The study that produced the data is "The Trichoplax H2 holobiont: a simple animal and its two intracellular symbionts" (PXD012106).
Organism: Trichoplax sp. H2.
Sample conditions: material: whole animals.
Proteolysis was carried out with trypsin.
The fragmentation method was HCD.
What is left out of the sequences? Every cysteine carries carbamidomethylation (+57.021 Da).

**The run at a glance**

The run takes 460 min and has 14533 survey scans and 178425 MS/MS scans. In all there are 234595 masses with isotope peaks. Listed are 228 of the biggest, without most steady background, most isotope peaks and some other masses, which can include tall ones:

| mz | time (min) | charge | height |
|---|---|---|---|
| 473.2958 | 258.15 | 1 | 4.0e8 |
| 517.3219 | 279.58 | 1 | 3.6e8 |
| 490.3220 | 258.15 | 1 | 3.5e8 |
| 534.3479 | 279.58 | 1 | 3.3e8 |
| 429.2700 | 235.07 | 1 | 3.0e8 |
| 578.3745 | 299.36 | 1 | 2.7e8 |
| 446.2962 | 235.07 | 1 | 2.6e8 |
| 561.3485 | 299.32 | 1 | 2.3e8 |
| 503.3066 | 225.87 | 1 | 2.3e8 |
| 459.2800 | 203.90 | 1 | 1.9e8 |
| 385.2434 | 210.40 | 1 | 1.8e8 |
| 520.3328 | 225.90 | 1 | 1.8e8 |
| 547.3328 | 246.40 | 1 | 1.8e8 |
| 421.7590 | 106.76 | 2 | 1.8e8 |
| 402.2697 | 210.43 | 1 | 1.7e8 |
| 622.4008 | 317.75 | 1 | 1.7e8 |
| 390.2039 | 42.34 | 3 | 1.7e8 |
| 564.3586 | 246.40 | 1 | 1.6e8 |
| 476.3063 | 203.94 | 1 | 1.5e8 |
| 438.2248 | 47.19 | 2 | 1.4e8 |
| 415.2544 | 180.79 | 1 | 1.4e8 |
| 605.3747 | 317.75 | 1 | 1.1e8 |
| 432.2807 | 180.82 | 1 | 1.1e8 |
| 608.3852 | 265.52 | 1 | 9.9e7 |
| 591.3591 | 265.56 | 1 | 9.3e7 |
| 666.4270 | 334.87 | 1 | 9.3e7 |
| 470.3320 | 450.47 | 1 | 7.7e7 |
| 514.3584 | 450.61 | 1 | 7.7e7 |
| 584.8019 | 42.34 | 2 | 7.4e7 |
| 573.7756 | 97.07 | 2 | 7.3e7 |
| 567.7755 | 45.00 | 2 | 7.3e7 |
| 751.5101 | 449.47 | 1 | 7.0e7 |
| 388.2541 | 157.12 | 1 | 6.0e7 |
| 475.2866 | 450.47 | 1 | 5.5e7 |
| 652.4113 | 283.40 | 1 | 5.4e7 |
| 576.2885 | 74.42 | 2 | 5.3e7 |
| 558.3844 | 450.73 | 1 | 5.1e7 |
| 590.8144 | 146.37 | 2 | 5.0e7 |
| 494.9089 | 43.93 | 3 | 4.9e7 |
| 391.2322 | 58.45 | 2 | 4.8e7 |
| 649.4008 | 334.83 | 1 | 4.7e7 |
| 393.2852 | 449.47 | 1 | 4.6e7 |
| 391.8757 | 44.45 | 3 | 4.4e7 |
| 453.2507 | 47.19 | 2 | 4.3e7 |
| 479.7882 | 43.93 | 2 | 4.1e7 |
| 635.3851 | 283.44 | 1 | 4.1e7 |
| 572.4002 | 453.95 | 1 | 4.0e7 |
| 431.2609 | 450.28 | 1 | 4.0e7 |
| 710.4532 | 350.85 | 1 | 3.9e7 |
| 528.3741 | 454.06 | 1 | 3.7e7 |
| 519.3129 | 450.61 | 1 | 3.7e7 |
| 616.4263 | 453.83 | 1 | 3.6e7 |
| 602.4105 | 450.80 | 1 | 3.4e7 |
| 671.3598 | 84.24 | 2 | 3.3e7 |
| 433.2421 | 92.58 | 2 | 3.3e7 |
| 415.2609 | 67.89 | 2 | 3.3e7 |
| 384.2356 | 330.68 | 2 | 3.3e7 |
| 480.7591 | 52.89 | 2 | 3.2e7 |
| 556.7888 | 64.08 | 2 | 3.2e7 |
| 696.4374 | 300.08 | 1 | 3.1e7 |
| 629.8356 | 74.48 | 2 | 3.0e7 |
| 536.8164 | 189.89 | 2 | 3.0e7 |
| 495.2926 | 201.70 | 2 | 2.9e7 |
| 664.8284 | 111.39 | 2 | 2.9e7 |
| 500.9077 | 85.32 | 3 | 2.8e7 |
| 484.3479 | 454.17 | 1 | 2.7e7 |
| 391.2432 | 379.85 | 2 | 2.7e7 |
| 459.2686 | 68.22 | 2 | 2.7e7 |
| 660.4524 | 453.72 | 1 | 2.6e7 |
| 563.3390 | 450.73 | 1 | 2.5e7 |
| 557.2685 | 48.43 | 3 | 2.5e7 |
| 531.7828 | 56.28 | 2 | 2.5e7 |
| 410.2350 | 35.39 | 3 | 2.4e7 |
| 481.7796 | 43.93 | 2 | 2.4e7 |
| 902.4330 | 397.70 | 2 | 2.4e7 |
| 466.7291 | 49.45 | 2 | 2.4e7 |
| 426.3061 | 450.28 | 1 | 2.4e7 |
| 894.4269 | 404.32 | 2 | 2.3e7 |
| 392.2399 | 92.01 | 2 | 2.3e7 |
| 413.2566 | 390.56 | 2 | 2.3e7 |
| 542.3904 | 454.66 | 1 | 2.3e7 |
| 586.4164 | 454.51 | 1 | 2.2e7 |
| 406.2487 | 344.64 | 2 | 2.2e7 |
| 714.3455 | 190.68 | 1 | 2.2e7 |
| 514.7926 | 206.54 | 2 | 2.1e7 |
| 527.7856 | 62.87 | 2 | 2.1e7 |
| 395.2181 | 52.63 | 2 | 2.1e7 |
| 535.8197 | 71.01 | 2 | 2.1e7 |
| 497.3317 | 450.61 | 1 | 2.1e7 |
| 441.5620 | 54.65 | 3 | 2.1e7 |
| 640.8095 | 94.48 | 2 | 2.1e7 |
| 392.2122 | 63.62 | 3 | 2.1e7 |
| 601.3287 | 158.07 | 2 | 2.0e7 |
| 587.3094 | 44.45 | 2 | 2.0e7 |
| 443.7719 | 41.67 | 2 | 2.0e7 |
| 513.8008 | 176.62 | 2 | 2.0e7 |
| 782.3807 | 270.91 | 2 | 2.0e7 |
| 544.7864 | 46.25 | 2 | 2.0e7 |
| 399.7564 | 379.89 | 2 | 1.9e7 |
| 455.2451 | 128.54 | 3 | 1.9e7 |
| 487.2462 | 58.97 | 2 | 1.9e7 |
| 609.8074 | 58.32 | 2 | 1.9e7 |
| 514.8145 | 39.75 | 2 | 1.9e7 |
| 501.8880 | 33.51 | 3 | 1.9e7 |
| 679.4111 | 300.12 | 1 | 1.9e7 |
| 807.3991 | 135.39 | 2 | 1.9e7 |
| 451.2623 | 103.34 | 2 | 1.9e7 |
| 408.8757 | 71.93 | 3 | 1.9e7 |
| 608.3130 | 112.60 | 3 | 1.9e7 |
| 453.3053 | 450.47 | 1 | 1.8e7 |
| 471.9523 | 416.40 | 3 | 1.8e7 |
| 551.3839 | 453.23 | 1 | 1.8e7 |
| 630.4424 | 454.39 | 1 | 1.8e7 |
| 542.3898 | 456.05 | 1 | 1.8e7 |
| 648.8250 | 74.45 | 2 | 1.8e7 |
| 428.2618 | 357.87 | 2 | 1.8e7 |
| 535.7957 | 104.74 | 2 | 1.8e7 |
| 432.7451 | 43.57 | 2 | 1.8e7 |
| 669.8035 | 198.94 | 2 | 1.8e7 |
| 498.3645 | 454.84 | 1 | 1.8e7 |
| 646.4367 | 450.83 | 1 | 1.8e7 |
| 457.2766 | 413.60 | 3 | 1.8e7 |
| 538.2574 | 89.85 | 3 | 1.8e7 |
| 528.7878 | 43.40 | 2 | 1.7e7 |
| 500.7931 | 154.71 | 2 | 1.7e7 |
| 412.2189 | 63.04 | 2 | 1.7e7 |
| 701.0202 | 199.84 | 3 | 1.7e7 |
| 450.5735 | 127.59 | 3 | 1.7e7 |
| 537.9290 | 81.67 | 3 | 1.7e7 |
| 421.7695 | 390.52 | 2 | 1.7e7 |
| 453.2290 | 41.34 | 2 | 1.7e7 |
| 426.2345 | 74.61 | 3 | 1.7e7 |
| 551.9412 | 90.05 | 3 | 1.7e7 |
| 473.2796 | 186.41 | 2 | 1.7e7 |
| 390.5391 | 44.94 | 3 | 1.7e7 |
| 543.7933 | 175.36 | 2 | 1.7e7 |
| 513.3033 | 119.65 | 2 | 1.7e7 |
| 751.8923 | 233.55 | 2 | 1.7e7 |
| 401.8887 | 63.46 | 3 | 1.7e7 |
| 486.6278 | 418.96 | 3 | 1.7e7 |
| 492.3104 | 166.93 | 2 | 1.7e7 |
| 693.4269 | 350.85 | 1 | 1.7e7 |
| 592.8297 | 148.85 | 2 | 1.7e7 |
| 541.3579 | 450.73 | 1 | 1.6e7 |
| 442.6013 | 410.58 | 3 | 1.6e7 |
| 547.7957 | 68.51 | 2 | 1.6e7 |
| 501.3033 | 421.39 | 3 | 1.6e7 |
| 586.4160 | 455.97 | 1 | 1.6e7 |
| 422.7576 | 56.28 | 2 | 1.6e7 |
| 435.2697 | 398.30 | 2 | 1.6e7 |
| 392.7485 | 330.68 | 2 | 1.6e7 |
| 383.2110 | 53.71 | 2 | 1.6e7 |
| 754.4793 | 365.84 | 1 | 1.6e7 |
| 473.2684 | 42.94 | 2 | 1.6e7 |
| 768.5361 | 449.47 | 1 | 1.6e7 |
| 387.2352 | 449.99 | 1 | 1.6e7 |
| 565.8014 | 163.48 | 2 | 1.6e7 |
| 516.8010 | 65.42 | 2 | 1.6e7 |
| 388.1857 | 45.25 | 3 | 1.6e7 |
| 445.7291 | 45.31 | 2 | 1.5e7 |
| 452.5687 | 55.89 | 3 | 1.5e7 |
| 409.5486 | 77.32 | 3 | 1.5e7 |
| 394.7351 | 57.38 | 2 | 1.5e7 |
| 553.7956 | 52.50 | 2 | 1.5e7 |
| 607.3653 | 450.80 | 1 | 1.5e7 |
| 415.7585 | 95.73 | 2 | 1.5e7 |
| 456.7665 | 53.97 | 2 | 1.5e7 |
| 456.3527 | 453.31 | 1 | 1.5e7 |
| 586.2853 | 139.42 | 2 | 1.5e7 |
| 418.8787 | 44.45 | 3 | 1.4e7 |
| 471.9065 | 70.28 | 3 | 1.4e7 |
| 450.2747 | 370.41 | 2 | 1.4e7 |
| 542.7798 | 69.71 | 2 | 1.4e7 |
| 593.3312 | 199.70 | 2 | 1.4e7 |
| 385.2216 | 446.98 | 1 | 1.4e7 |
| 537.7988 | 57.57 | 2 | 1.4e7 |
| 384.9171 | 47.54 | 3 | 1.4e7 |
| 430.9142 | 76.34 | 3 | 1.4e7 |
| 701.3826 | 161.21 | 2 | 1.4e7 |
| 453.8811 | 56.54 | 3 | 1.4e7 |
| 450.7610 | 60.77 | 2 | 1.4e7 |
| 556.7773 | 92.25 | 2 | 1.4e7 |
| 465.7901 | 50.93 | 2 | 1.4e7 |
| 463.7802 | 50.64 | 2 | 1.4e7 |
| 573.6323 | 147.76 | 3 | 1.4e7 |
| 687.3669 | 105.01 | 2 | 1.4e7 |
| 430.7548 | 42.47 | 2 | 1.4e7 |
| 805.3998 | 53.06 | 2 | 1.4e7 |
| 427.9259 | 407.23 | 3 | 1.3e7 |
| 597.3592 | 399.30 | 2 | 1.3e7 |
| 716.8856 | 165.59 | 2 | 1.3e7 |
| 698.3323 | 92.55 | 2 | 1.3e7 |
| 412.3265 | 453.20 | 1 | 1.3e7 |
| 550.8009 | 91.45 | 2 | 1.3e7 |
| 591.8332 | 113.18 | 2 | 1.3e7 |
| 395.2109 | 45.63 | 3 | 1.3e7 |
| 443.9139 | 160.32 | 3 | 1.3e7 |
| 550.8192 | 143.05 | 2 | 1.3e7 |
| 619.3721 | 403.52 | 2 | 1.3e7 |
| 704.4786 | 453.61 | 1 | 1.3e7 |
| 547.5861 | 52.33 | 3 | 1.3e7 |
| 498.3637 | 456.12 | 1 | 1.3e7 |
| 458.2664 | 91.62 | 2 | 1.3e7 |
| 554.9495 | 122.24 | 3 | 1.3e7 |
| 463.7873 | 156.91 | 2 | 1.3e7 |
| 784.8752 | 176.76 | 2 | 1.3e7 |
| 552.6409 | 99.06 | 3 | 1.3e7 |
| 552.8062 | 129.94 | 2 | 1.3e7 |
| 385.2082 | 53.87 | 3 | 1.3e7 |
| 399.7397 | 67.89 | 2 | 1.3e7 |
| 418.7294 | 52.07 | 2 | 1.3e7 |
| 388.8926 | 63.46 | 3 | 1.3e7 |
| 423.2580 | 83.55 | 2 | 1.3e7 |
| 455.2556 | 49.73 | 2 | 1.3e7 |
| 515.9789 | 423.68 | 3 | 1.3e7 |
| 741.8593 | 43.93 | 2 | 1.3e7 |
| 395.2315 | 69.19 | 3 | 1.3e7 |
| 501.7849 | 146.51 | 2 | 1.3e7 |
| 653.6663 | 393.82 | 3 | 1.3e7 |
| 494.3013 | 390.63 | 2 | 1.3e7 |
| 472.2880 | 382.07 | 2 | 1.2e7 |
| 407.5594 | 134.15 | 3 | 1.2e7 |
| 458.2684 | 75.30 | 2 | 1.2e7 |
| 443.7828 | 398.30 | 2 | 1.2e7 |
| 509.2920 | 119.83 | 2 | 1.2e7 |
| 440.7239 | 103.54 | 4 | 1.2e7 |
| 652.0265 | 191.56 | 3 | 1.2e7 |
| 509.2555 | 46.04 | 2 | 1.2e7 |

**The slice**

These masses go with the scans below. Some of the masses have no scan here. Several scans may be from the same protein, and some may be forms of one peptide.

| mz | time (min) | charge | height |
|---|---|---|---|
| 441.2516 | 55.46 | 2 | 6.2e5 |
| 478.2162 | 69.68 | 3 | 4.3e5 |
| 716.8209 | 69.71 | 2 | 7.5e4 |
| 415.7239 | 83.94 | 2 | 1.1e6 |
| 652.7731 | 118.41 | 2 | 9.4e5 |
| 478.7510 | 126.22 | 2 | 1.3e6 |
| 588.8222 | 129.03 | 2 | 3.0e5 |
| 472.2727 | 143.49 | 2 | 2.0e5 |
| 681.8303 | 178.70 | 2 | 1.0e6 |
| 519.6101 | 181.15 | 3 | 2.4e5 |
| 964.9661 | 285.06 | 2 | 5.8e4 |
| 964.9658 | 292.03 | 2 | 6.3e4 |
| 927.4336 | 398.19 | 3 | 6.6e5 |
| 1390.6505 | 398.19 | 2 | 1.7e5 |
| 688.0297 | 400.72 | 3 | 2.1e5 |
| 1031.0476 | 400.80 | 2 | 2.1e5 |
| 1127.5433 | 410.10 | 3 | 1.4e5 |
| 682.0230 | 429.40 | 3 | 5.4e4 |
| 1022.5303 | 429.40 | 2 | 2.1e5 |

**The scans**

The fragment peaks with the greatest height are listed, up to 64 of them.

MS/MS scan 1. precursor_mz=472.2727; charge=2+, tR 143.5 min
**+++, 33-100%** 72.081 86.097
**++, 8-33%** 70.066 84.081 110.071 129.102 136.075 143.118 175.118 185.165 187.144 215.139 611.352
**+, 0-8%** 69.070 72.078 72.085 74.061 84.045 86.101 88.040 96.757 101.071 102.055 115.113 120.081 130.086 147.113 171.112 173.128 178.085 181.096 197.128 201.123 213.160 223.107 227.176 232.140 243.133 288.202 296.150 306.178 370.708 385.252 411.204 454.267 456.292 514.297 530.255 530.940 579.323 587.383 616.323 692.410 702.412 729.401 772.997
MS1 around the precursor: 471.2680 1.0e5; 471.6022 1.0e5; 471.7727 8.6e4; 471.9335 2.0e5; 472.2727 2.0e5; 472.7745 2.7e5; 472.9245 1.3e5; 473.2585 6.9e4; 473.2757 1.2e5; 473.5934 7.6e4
Likeliest peptide: TILCAPIR
Reliability: 99%
Protein: Phosphodiesterase (TRIADDRAFT_50691, B3S4Q2, Trichoplax adhaerens)
Peak annotations:
imm P 70.066
a_1 74.061
imm L/I 86.097
y_1 175.118
a_2 187.144
b_2-H2O 197.128
b_2 215.139
int(IL) 227.176
y_2 288.202
y_3 385.252
y_4 456.292
y_5 616.323
y_6 729.401

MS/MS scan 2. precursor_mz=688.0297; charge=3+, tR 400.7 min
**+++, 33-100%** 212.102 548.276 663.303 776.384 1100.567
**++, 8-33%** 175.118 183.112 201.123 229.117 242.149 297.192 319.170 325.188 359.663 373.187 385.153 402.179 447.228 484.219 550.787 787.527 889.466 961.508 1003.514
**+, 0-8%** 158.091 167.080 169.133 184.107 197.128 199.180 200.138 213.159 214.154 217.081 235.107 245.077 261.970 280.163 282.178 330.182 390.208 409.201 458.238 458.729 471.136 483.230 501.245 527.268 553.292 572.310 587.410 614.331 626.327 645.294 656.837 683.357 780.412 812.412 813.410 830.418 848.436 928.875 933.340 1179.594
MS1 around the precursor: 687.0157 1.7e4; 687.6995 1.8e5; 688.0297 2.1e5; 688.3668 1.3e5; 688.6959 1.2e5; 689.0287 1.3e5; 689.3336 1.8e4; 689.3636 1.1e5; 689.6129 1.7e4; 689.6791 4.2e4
Likeliest peptide: QLCVISFLPNILDTGASGR picked at isotope +1
Reliability: 99%
Protein: protein disulfide-isomerase (TRIADDRAFT_50999, B3SA60, Trichoplax adhaerens)
Peak annotations:
y_1-NH3 158.091
y_1 175.118
int(IS-H2O) 183.112
int(PN-CO) 184.107
int(IS) 201.123
int(PN) 212.102
int(VI) 213.159
a_2 214.154
int(DT) 217.081
int(LD) 229.117
int(SF) 235.107
b_2 242.149
y_3 319.170
int(LPN) 325.188
y_4-NH3 373.187
b_3-NH3 385.153
y_4 390.208
b_3 402.179
y_5 447.228
b_4-H2O 483.230
b_4-NH3 484.219
b_4 501.245
y_6 548.276
y_11^2 550.787
int(PNILD) 553.292
b_5 614.331
y_7-H2O 645.294
y_7 663.303
b_6-H2O 683.357
y_8 776.384
b_7-H2O 830.418
b_7 848.436
y_9 889.466
b_8 961.508
y_10 1003.514
y_11 1100.567

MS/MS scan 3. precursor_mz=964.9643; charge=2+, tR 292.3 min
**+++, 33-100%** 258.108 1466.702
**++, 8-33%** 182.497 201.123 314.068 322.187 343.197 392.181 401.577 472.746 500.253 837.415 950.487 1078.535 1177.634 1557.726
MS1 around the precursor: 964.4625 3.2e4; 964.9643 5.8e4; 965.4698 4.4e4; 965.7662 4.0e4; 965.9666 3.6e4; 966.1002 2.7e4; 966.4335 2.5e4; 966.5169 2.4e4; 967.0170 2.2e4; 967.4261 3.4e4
Likeliest peptide: LYDASSDVQILTDADFR
Reliability: 90%
Protein: protein disulfide-isomerase (TRIADDRAFT_50999, B3SA60, Trichoplax adhaerens)
Peak annotations:
y_2 322.187
b_3 392.181
y_7 837.415
y_8 950.487
y_9 1078.535
y_10 1177.634
y_13 1466.702

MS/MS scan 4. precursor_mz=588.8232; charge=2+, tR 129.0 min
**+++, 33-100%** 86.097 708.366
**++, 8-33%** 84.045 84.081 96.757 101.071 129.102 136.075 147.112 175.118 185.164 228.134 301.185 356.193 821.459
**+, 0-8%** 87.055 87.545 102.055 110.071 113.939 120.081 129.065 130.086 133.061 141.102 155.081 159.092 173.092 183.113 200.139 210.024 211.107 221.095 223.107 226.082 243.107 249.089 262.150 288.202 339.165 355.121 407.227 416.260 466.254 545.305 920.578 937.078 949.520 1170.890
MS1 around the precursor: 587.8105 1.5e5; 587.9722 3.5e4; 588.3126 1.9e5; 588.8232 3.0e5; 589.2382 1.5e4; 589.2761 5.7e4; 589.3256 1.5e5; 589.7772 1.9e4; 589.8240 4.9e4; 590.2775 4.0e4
Likeliest peptide: INQLYEQIR
Reliability: 99%
Protein: PH domain-containing protein (TRIADDRAFT_33394, B3SCN6, Trichoplax adhaerens)
Peak annotations:
imm E-H2O 84.045
imm L/I 86.097
imm N 87.055
imm Q 101.071
imm E 102.055
imm Y 136.075
y_1 175.118
a_2 200.139
b_2-NH3 211.107
b_2 228.134
int(NQ) 243.107
y_2 288.202
b_3-NH3 339.165
b_3 356.193
y_3 416.260
y_7-H2O^2 466.254
y_4 545.305
y_5 708.366
y_6 821.459
y_7 949.520

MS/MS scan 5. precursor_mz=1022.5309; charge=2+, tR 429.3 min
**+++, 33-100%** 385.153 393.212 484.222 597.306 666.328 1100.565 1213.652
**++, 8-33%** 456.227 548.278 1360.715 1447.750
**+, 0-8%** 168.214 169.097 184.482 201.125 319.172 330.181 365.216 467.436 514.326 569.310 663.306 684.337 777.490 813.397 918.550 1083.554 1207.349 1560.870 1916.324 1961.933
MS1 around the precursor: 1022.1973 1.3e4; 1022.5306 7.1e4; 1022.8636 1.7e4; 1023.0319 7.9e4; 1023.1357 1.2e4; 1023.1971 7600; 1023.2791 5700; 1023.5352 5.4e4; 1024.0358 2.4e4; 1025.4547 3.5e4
Likeliest peptide: [-17.0265]-QLCVISFLPNILDTGASGR
Reliability: 99%
Protein: protein disulfide-isomerase (TRIADDRAFT_50999, B3SA60, Trichoplax adhaerens)
Peak annotations:
int(IS) 201.125
y_3 319.172
b_3 385.153
a_4 456.227
b_4 484.222
y_6 548.278
a_5 569.310
b_5 597.306
y_7 663.306
b_6-H2O 666.328
b_6 684.337
b_7-H2O 813.397
y_11 1100.565
y_12 1213.652
y_13 1360.715
y_14 1447.750

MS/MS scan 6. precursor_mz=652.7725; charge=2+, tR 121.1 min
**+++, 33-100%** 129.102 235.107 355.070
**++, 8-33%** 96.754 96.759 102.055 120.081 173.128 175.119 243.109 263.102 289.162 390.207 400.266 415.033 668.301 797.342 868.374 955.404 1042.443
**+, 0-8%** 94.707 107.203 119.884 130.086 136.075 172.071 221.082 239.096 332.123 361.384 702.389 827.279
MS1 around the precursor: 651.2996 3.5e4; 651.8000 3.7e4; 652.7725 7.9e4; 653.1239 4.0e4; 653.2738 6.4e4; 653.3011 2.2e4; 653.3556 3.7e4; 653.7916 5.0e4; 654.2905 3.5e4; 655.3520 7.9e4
Likeliest peptide: DFSSAEDYTGGR
Reliability: 99%
Protein: protein disulfide-isomerase (TRIADDRAFT_50999, B3SA60, Trichoplax adhaerens)
Peak annotations:
imm E 102.055
imm F 120.081
imm Y 136.075
y_1 175.119
a_2 235.107
b_2 263.102
y_3 289.162
b_3-H2O 332.123
y_4 390.207
y_6 668.301
y_7 797.342
y_8 868.374
y_9 955.404
y_10 1042.443

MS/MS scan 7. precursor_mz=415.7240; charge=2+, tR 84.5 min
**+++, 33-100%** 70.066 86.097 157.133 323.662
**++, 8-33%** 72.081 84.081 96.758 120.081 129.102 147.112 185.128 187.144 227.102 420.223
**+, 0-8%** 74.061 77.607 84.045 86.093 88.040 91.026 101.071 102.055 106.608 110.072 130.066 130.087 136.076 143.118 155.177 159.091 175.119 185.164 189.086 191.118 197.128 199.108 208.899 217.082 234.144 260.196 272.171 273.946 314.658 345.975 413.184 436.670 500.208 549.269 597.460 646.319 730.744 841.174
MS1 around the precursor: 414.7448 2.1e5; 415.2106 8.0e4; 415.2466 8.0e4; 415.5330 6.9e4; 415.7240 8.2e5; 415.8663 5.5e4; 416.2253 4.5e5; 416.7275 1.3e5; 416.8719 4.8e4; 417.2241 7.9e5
Likeliest peptide: LAPEWSK
Reliability: 99%
Protein: protein disulfide-isomerase (TRIADDRAFT_50999, B3SA60, Trichoplax adhaerens)
Peak annotations:
imm P 70.066
imm E-H2O 84.045
imm K-NH3 84.081
imm L/I 86.097
imm E 102.055
y_1-H2O 129.102
y_1-NH3 130.087
y_1 147.112
a_2 157.133
imm W 159.091
b_2 185.128
int(PE-CO) 199.108
int(PE) 227.102
y_2 234.144
y_5-H2O^2 314.658
y_5^2 323.662
int(PEW) 413.184
y_3 420.223
y_4 549.269
y_5 646.319

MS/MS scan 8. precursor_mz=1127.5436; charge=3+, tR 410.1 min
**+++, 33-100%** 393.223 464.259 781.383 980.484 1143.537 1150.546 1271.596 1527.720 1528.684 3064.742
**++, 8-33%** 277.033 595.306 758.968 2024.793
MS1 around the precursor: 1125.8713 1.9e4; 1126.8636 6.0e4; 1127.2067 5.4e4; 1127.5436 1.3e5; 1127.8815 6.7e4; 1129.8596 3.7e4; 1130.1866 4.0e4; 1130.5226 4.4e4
Likeliest peptide: LVLPSDDDSGHLLLCETELQYAQWMAAFR picked at isotope +2
Reliability: 90%
Protein: PH domain-containing protein (TRIADDRAFT_33394, B3SCN6, Trichoplax adhaerens)
Peak annotations:
y_3 393.223
y_4 464.259
y_5 595.306
y_6 781.383
y_8 980.484
y_9 1143.537
y_10 1271.596

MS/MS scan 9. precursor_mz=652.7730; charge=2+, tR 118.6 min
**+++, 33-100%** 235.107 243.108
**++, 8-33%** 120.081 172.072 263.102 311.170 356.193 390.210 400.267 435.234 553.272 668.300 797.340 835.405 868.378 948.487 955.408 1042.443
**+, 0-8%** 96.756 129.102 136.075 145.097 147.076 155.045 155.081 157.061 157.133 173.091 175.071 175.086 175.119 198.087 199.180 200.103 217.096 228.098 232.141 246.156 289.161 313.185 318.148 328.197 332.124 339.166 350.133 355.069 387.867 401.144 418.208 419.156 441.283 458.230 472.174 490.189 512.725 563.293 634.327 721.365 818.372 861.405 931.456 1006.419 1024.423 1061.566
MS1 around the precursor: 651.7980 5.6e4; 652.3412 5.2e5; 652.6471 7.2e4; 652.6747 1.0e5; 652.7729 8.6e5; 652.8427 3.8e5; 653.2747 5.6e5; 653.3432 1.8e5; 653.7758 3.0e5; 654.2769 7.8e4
Same precursor as scan 6, but 3 min earlier. Recurring here: that scan's y_1, y_3, y_4, y_6, y_7, y_8, y_9 and y_10.
Likeliest peptide: DFSSAEDYTGGR
Reliability: 99%
Protein: protein disulfide-isomerase (TRIADDRAFT_50999, B3SA60, Trichoplax adhaerens)
Peak annotations:
imm F 120.081
imm Y 136.075
int(SS-CO) 147.076
int(SS-H2O) 157.061
int(SS) 175.071
y_1 175.119
y_2 232.141
a_2 235.107
b_2 263.102
y_3 289.161
b_3-H2O 332.124
b_3 350.133
y_4 390.210
b_4-H2O 419.156
b_5-H2O 490.189
y_5 553.272
y_6 668.300
y_7 797.340
y_8 868.378
y_9 955.408
y_10-H2O 1024.423
y_10 1042.443
Probable co-eluting peptide: GNALINSAQPYR (2+, m/z 652.34): b_2 172.072, b_3 243.108, b_4 356.193, y_3 435.234, y_4 563.293, y_5 634.327, y_6 721.365, y_7 835.405, y_8 948.487, y_9 1061.566

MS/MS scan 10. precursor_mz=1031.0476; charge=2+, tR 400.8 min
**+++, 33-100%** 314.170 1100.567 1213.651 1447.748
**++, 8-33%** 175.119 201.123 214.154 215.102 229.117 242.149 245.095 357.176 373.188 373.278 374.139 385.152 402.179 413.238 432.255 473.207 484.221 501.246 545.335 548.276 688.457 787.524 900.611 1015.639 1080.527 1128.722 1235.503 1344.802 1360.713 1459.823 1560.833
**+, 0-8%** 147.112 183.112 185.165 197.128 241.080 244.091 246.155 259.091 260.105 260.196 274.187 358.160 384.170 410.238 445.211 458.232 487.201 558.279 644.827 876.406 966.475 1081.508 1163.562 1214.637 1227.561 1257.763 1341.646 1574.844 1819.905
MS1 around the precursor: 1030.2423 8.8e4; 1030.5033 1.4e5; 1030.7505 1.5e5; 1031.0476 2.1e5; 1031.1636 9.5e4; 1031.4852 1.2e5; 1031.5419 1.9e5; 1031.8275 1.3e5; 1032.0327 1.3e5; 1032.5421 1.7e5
Compared with scan 5, the neutral mass is about 17.03 Da heavier. Shared peaks include scan 5's y_6, y_11, y_12, y_13 and y_14. Moved by the same mass: scan 5's b_3 to 402.179, b_4 to 501.246.
Likeliest peptide: QLCVISFLPNILDTGASGR
Reliability: 99%
Protein: protein disulfide-isomerase (TRIADDRAFT_50999, B3SA60, Trichoplax adhaerens)
Peak annotations:
y_1 175.119
int(IS-H2O) 183.112
int(IS) 201.123
a_2 214.154
int(LD) 229.117
b_2 242.149
int(CV) 260.105
int(LCV) 373.188
b_3-H2O 384.170
b_3-NH3 385.152
b_3 402.179
b_4-NH3 484.221
b_4 501.246
y_6 548.276
y_11 1100.567
y_12 1213.651
y_13 1360.713
y_14 1447.748
y_15 1560.833

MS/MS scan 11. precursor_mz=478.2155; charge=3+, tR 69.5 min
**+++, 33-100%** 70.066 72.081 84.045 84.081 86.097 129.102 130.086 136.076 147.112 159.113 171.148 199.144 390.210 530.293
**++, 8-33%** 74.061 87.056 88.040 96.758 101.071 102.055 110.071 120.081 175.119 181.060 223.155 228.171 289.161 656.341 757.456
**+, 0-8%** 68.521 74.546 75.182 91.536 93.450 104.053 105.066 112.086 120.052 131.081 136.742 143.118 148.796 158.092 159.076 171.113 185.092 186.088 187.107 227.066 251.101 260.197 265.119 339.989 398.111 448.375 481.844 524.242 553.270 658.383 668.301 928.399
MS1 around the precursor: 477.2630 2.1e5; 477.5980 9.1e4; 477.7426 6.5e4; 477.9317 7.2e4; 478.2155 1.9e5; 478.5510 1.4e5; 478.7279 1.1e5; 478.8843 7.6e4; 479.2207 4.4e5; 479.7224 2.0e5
Compared with scan 9, the neutral mass is about 128.09 Da heavier. The peaks in common include that scan's y_1, y_3, y_4, y_5 and y_6.
Likeliest peptide: KDFSSAEDYTGGR
Reliability: 90%
Protein: protein disulfide-isomerase (TRIADDRAFT_50999, B3SA60, Trichoplax adhaerens)
Peak annotations:
imm T 74.061
imm E-H2O 84.045
imm K-NH3 84.081
imm D 88.040
imm E 102.055
imm R-NH3 112.086
imm F 120.081
imm Y 136.076
y_1-NH3 158.092
y_1 175.119
y_3 289.161
y_4 390.210
y_5 553.270
y_6 668.301

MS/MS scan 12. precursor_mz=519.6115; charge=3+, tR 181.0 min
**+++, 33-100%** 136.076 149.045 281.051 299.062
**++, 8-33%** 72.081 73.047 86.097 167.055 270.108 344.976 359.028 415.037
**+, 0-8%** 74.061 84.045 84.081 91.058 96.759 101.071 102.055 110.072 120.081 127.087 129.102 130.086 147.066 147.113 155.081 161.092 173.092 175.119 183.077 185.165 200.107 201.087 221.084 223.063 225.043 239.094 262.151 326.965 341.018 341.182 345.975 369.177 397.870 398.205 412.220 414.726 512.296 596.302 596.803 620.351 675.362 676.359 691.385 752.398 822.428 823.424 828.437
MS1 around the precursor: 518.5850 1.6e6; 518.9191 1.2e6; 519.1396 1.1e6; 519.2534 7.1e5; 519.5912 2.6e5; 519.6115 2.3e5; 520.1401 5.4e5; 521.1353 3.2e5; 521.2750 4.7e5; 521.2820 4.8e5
Likeliest peptide: TSQAIVEHAFNALR
Reliability: 90%
Protein: protein disulfide-isomerase (TRIADDRAFT_50999, B3SA60, Trichoplax adhaerens)
Peak annotations:
imm V 72.081
a_1 74.061
imm E-H2O 84.045
imm L/I 86.097
imm Q 101.071
imm E 102.055
imm H 110.072
imm F 120.081
a_2 161.092
y_1 175.119
y_7^2 414.726
y_5 620.351
y_12-NH3^2 676.359
y_6 691.385
y_7 828.437

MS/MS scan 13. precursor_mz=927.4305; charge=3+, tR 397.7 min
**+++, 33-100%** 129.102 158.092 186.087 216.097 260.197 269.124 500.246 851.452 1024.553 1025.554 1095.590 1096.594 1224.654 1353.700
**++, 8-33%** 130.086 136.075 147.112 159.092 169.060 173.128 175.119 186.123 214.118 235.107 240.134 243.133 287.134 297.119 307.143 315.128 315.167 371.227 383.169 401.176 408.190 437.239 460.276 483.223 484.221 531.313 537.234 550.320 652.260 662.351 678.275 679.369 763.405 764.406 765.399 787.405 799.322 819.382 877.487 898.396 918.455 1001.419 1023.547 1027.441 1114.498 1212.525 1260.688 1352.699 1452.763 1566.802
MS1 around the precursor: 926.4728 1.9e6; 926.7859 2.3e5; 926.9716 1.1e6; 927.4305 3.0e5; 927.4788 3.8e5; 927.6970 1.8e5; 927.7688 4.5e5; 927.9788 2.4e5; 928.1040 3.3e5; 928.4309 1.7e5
Likeliest peptide: YAENAEPPEIIELVNAEVFDETCK
Reliability: 90%
Protein: protein disulfide-isomerase (TRIADDRAFT_50999, B3SA60, Trichoplax adhaerens)
Peak annotations:
y_1-H2O 129.102
y_1-NH3 130.086
imm Y 136.075
y_1 147.112
b_2 235.107
y_4^2 269.124
int(AEN-H2O) 297.119
y_2 307.143
int(AEN) 315.128
y_3 408.190
int(PPEI) 437.239
y_4 537.234
int(PPEII) 550.320
y_5 652.260
b_6 678.275
int(PPEIIE) 679.369
y_6 799.322
y_7 898.396
b_9 1001.419
y_8 1027.441
b_10 1114.498
y_10 1212.525
Probable co-eluting peptide: NATNVEQAFLTMAAEIK (2+, m/z 925.97): b_2 186.087, y_2 260.197, b_3 287.134, b_4 401.176, y_4 460.276, b_5 500.246, y_5 531.313, y_6 662.351, y_7 763.405, y_9 1023.547

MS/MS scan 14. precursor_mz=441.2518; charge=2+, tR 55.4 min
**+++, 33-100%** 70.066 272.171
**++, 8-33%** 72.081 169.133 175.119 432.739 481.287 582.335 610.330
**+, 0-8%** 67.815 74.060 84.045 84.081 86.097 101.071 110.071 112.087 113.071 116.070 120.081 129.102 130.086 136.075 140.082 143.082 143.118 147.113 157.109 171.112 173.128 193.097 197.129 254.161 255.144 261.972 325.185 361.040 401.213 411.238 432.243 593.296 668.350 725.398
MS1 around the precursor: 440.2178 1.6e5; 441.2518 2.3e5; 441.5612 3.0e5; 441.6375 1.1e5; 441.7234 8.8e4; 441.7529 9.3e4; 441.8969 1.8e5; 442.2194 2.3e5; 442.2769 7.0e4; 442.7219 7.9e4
Likeliest peptide: RPGTPTPR
Reliability: 95%
Protein: VWFA domain-containing protein (TRIADDRAFT_59612, B3S5H0, Trichoplax adhaerens)
Peak annotations:
imm P 70.066
imm T 74.060
imm R-NH3 112.087
y_1-H2O 157.109
y_1 175.119
b_2 254.161
b_5^2 255.144
y_2 272.171
p-H2O^2 432.243
p-NH3^2 432.739
a_6 582.335
b_6 610.330
y_7 725.398

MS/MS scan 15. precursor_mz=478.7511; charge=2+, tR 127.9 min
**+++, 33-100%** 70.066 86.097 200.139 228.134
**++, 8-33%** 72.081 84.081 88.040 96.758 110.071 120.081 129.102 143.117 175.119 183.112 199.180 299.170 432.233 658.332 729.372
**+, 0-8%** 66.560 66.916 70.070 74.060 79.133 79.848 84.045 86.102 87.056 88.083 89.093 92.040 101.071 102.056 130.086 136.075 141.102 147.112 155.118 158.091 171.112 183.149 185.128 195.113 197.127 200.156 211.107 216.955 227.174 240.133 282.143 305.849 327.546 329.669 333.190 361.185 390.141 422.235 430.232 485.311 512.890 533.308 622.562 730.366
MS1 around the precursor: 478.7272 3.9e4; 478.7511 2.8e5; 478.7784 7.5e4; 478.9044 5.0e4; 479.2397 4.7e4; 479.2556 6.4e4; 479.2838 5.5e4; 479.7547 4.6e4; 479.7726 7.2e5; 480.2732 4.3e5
Likeliest peptide: NLAPEWAR
Reliability: 80%
Protein: protein disulfide-isomerase (TRIADDRAFT_50999, B3SA60, Trichoplax adhaerens), if the peptide is right
Peak annotations:
imm P 70.066
imm E-H2O 84.045
imm L/I 86.097
a_1 87.056
imm E 102.056
y_1-NH3 158.091
y_1 175.119
int(LA) 185.128
a_2 200.139
b_2-NH3 211.107
b_2 228.134
b_3-NH3 282.143
b_3 299.170
y_5^2 329.669
y_3 432.233
y_5 658.332
y_6 729.372

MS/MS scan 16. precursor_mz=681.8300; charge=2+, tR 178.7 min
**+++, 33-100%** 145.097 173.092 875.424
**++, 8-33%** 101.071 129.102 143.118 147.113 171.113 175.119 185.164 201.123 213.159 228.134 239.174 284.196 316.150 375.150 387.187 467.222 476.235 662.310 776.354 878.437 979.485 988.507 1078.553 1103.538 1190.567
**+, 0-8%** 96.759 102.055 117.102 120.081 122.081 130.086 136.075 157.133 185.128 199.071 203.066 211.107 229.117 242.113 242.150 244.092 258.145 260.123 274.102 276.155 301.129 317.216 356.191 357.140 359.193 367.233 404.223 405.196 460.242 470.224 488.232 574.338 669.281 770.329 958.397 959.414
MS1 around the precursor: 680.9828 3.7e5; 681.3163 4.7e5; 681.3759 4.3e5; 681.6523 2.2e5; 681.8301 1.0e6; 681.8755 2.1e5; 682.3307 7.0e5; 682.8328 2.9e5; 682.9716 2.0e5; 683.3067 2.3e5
Likeliest peptide: TASDIVNWAEEK
Reliability: 99%
Protein: protein disulfide-isomerase (TRIADDRAFT_50999, B3SA60, Trichoplax adhaerens)
Peak annotations:
imm E 102.055
y_1-H2O 129.102
y_1-NH3 130.086
a_2 145.097
y_1 147.113
b_2 173.092
int(IV-CO) 185.164
int(DI-CO) 201.123
int(SD) 203.066
int(IV) 213.159
int(DI) 229.117
b_3-H2O 242.113
y_2-H2O 258.145
b_3 260.123
int(ASD) 274.102
y_2 276.155
int(NW) 301.129
int(SDI) 316.150
b_4-H2O 357.140
b_4 375.150
y_3-H2O 387.187
y_3 405.196
a_5 460.242
b_5-H2O 470.224
y_4 476.235
b_5 488.232
y_5 662.310
y_6 776.354
y_7 875.424
y_8 988.507
y_9 1103.538
y_10 1190.567
Probable co-eluting peptide: VQQLQEDIESTTSDYER (3+, m/z 680.98): y_1 175.119, b_2 228.134, b_3 356.191, y_3 467.222, y_5 669.281, y_6 770.329

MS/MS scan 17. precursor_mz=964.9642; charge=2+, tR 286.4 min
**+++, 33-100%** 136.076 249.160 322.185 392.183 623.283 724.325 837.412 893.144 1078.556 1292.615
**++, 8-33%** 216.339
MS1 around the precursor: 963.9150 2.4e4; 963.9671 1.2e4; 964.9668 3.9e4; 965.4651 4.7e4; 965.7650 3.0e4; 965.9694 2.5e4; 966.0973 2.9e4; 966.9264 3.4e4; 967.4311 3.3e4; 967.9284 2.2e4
Same precursor as scan 3, but 6 min earlier. The peaks in common include scan 3's b_3, y_2, y_7 and y_9.
Likeliest peptide: LYDASSDVQILTDADFR
Reliability: 90%
Protein: protein disulfide-isomerase (TRIADDRAFT_50999, B3SA60, Trichoplax adhaerens)
Peak annotations:
imm Y 136.076
a_2 249.160
y_2 322.185
b_3 392.183
y_5 623.283
y_6 724.325
y_7 837.412
y_9 1078.556

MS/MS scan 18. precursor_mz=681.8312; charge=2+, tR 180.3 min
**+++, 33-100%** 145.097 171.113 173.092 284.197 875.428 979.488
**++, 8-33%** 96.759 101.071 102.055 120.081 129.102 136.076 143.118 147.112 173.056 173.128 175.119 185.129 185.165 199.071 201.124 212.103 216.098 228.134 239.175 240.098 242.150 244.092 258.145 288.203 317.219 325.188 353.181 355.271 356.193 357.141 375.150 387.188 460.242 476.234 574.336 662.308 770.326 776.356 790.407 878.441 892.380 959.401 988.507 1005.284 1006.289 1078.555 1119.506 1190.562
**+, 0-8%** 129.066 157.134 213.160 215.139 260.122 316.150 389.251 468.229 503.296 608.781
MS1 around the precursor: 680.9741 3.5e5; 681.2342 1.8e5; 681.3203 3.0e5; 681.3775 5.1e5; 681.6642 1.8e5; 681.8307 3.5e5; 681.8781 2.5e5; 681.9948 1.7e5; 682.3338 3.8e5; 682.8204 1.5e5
The same precursor as scan 16, but 2 min later. Recurring here: scan 16's b_4, y_1, y_4, y_5, y_6, y_7, y_8 and y_10.
Likeliest peptide: TASDIVNWAEEK
Reliability: 99%
Protein: protein disulfide-isomerase (TRIADDRAFT_50999, B3SA60, Trichoplax adhaerens)
Peak annotations:
imm E 102.055
y_1-H2O 129.102
a_2 145.097
y_1 147.112
b_2 173.092
y_2-H2O 258.145
b_3 260.122
int(SDI) 316.150
b_4-H2O 357.141
b_4 375.150
y_3-H2O 387.188
y_4 476.234
y_5 662.308
y_6 776.356
y_7 875.428
y_8 988.507
y_10 1190.562

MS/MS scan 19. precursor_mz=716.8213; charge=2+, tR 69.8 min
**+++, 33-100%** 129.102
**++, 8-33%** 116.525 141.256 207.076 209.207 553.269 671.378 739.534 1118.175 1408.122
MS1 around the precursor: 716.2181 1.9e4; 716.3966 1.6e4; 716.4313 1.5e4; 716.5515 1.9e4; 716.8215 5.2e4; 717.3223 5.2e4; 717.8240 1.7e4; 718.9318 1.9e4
Likeliest peptide: KDFSSAEDYTGGR
Reliability: 60%
Protein: protein disulfide-isomerase (TRIADDRAFT_50999, B3SA60, Trichoplax adhaerens), if the peptide is right
Peak annotations:
y_5 553.269

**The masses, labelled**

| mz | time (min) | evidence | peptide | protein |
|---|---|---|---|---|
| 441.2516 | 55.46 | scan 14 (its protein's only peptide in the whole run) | RPGTPTPR | VWFA domain-containing protein (B3S5H0) (rests on one peptide) |
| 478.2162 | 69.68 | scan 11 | KDFSSAEDYTGGR | protein disulfide-isomerase (B3SA60) |
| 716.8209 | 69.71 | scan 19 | KDFSSAEDYTGGR (uncertain) | protein disulfide-isomerase (B3SA60), if the peptide is right |
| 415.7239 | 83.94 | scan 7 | LAPEWSK | protein disulfide-isomerase (B3SA60) |
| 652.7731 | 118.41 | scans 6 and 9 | DFSSAEDYTGGR | protein disulfide-isomerase (B3SA60) |
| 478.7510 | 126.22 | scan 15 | NLAPEWAR (uncertain) | protein disulfide-isomerase (B3SA60), if the peptide is right |
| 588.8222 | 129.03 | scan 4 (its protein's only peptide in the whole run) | INQLYEQIR | PH domain-containing protein (B3SCN6) (rests on one peptide) |
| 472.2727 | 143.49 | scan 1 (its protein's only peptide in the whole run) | TILCAPIR | Phosphodiesterase (B3S4Q2) (rests on one peptide) |
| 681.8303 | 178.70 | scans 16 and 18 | TASDIVNWAEEK | protein disulfide-isomerase (B3SA60) |
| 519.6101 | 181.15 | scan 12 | TSQAIVEHAFNALR | protein disulfide-isomerase (B3SA60) |
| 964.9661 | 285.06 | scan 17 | LYDASSDVQILTDADFR | protein disulfide-isomerase (B3SA60) |
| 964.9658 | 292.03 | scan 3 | LYDASSDVQILTDADFR | protein disulfide-isomerase (B3SA60) |
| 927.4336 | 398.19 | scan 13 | YAENAEPPEIIELVNAEVFDETCK | protein disulfide-isomerase (B3SA60) |
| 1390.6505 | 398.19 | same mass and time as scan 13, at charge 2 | YAENAEPPEIIELVNAEVFDETCK | protein disulfide-isomerase (B3SA60) |
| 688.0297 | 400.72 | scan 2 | QLCVISFLPNILDTGASGR picked at isotope +1 | protein disulfide-isomerase (B3SA60) |
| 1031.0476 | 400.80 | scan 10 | QLCVISFLPNILDTGASGR | protein disulfide-isomerase (B3SA60) |
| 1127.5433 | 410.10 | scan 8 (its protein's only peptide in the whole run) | LVLPSDDDSGHLLLCETELQYAQWMAAFR picked at isotope +2 | PH domain-containing protein (B3SCN6) (rests on one peptide) |
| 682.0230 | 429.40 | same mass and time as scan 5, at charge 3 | [-17.0265]-QLCVISFLPNILDTGASGR | protein disulfide-isomerase (B3SA60) |
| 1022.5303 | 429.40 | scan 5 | [-17.0265]-QLCVISFLPNILDTGASGR | protein disulfide-isomerase (B3SA60) |

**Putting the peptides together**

- Scans 2, 3, 5, 6, 7, 9, 10, 11, 12, 13, 16, 17 and 18: 8 peptides of protein disulfide-isomerase (TRIADDRAFT_50999, B3SA60, Trichoplax adhaerens). These scans cover residues 11-27, 52-58, 102-115, 235-283 and 286-304 of its 434 residues. Scans 15 and 19 may belong here too.
- Scans 4 and 8: 2 peptides of PH domain-containing protein (TRIADDRAFT_33394, B3SCN6, Trichoplax adhaerens). These scans cover residues 273-281 and 419-447 of its 669 residues.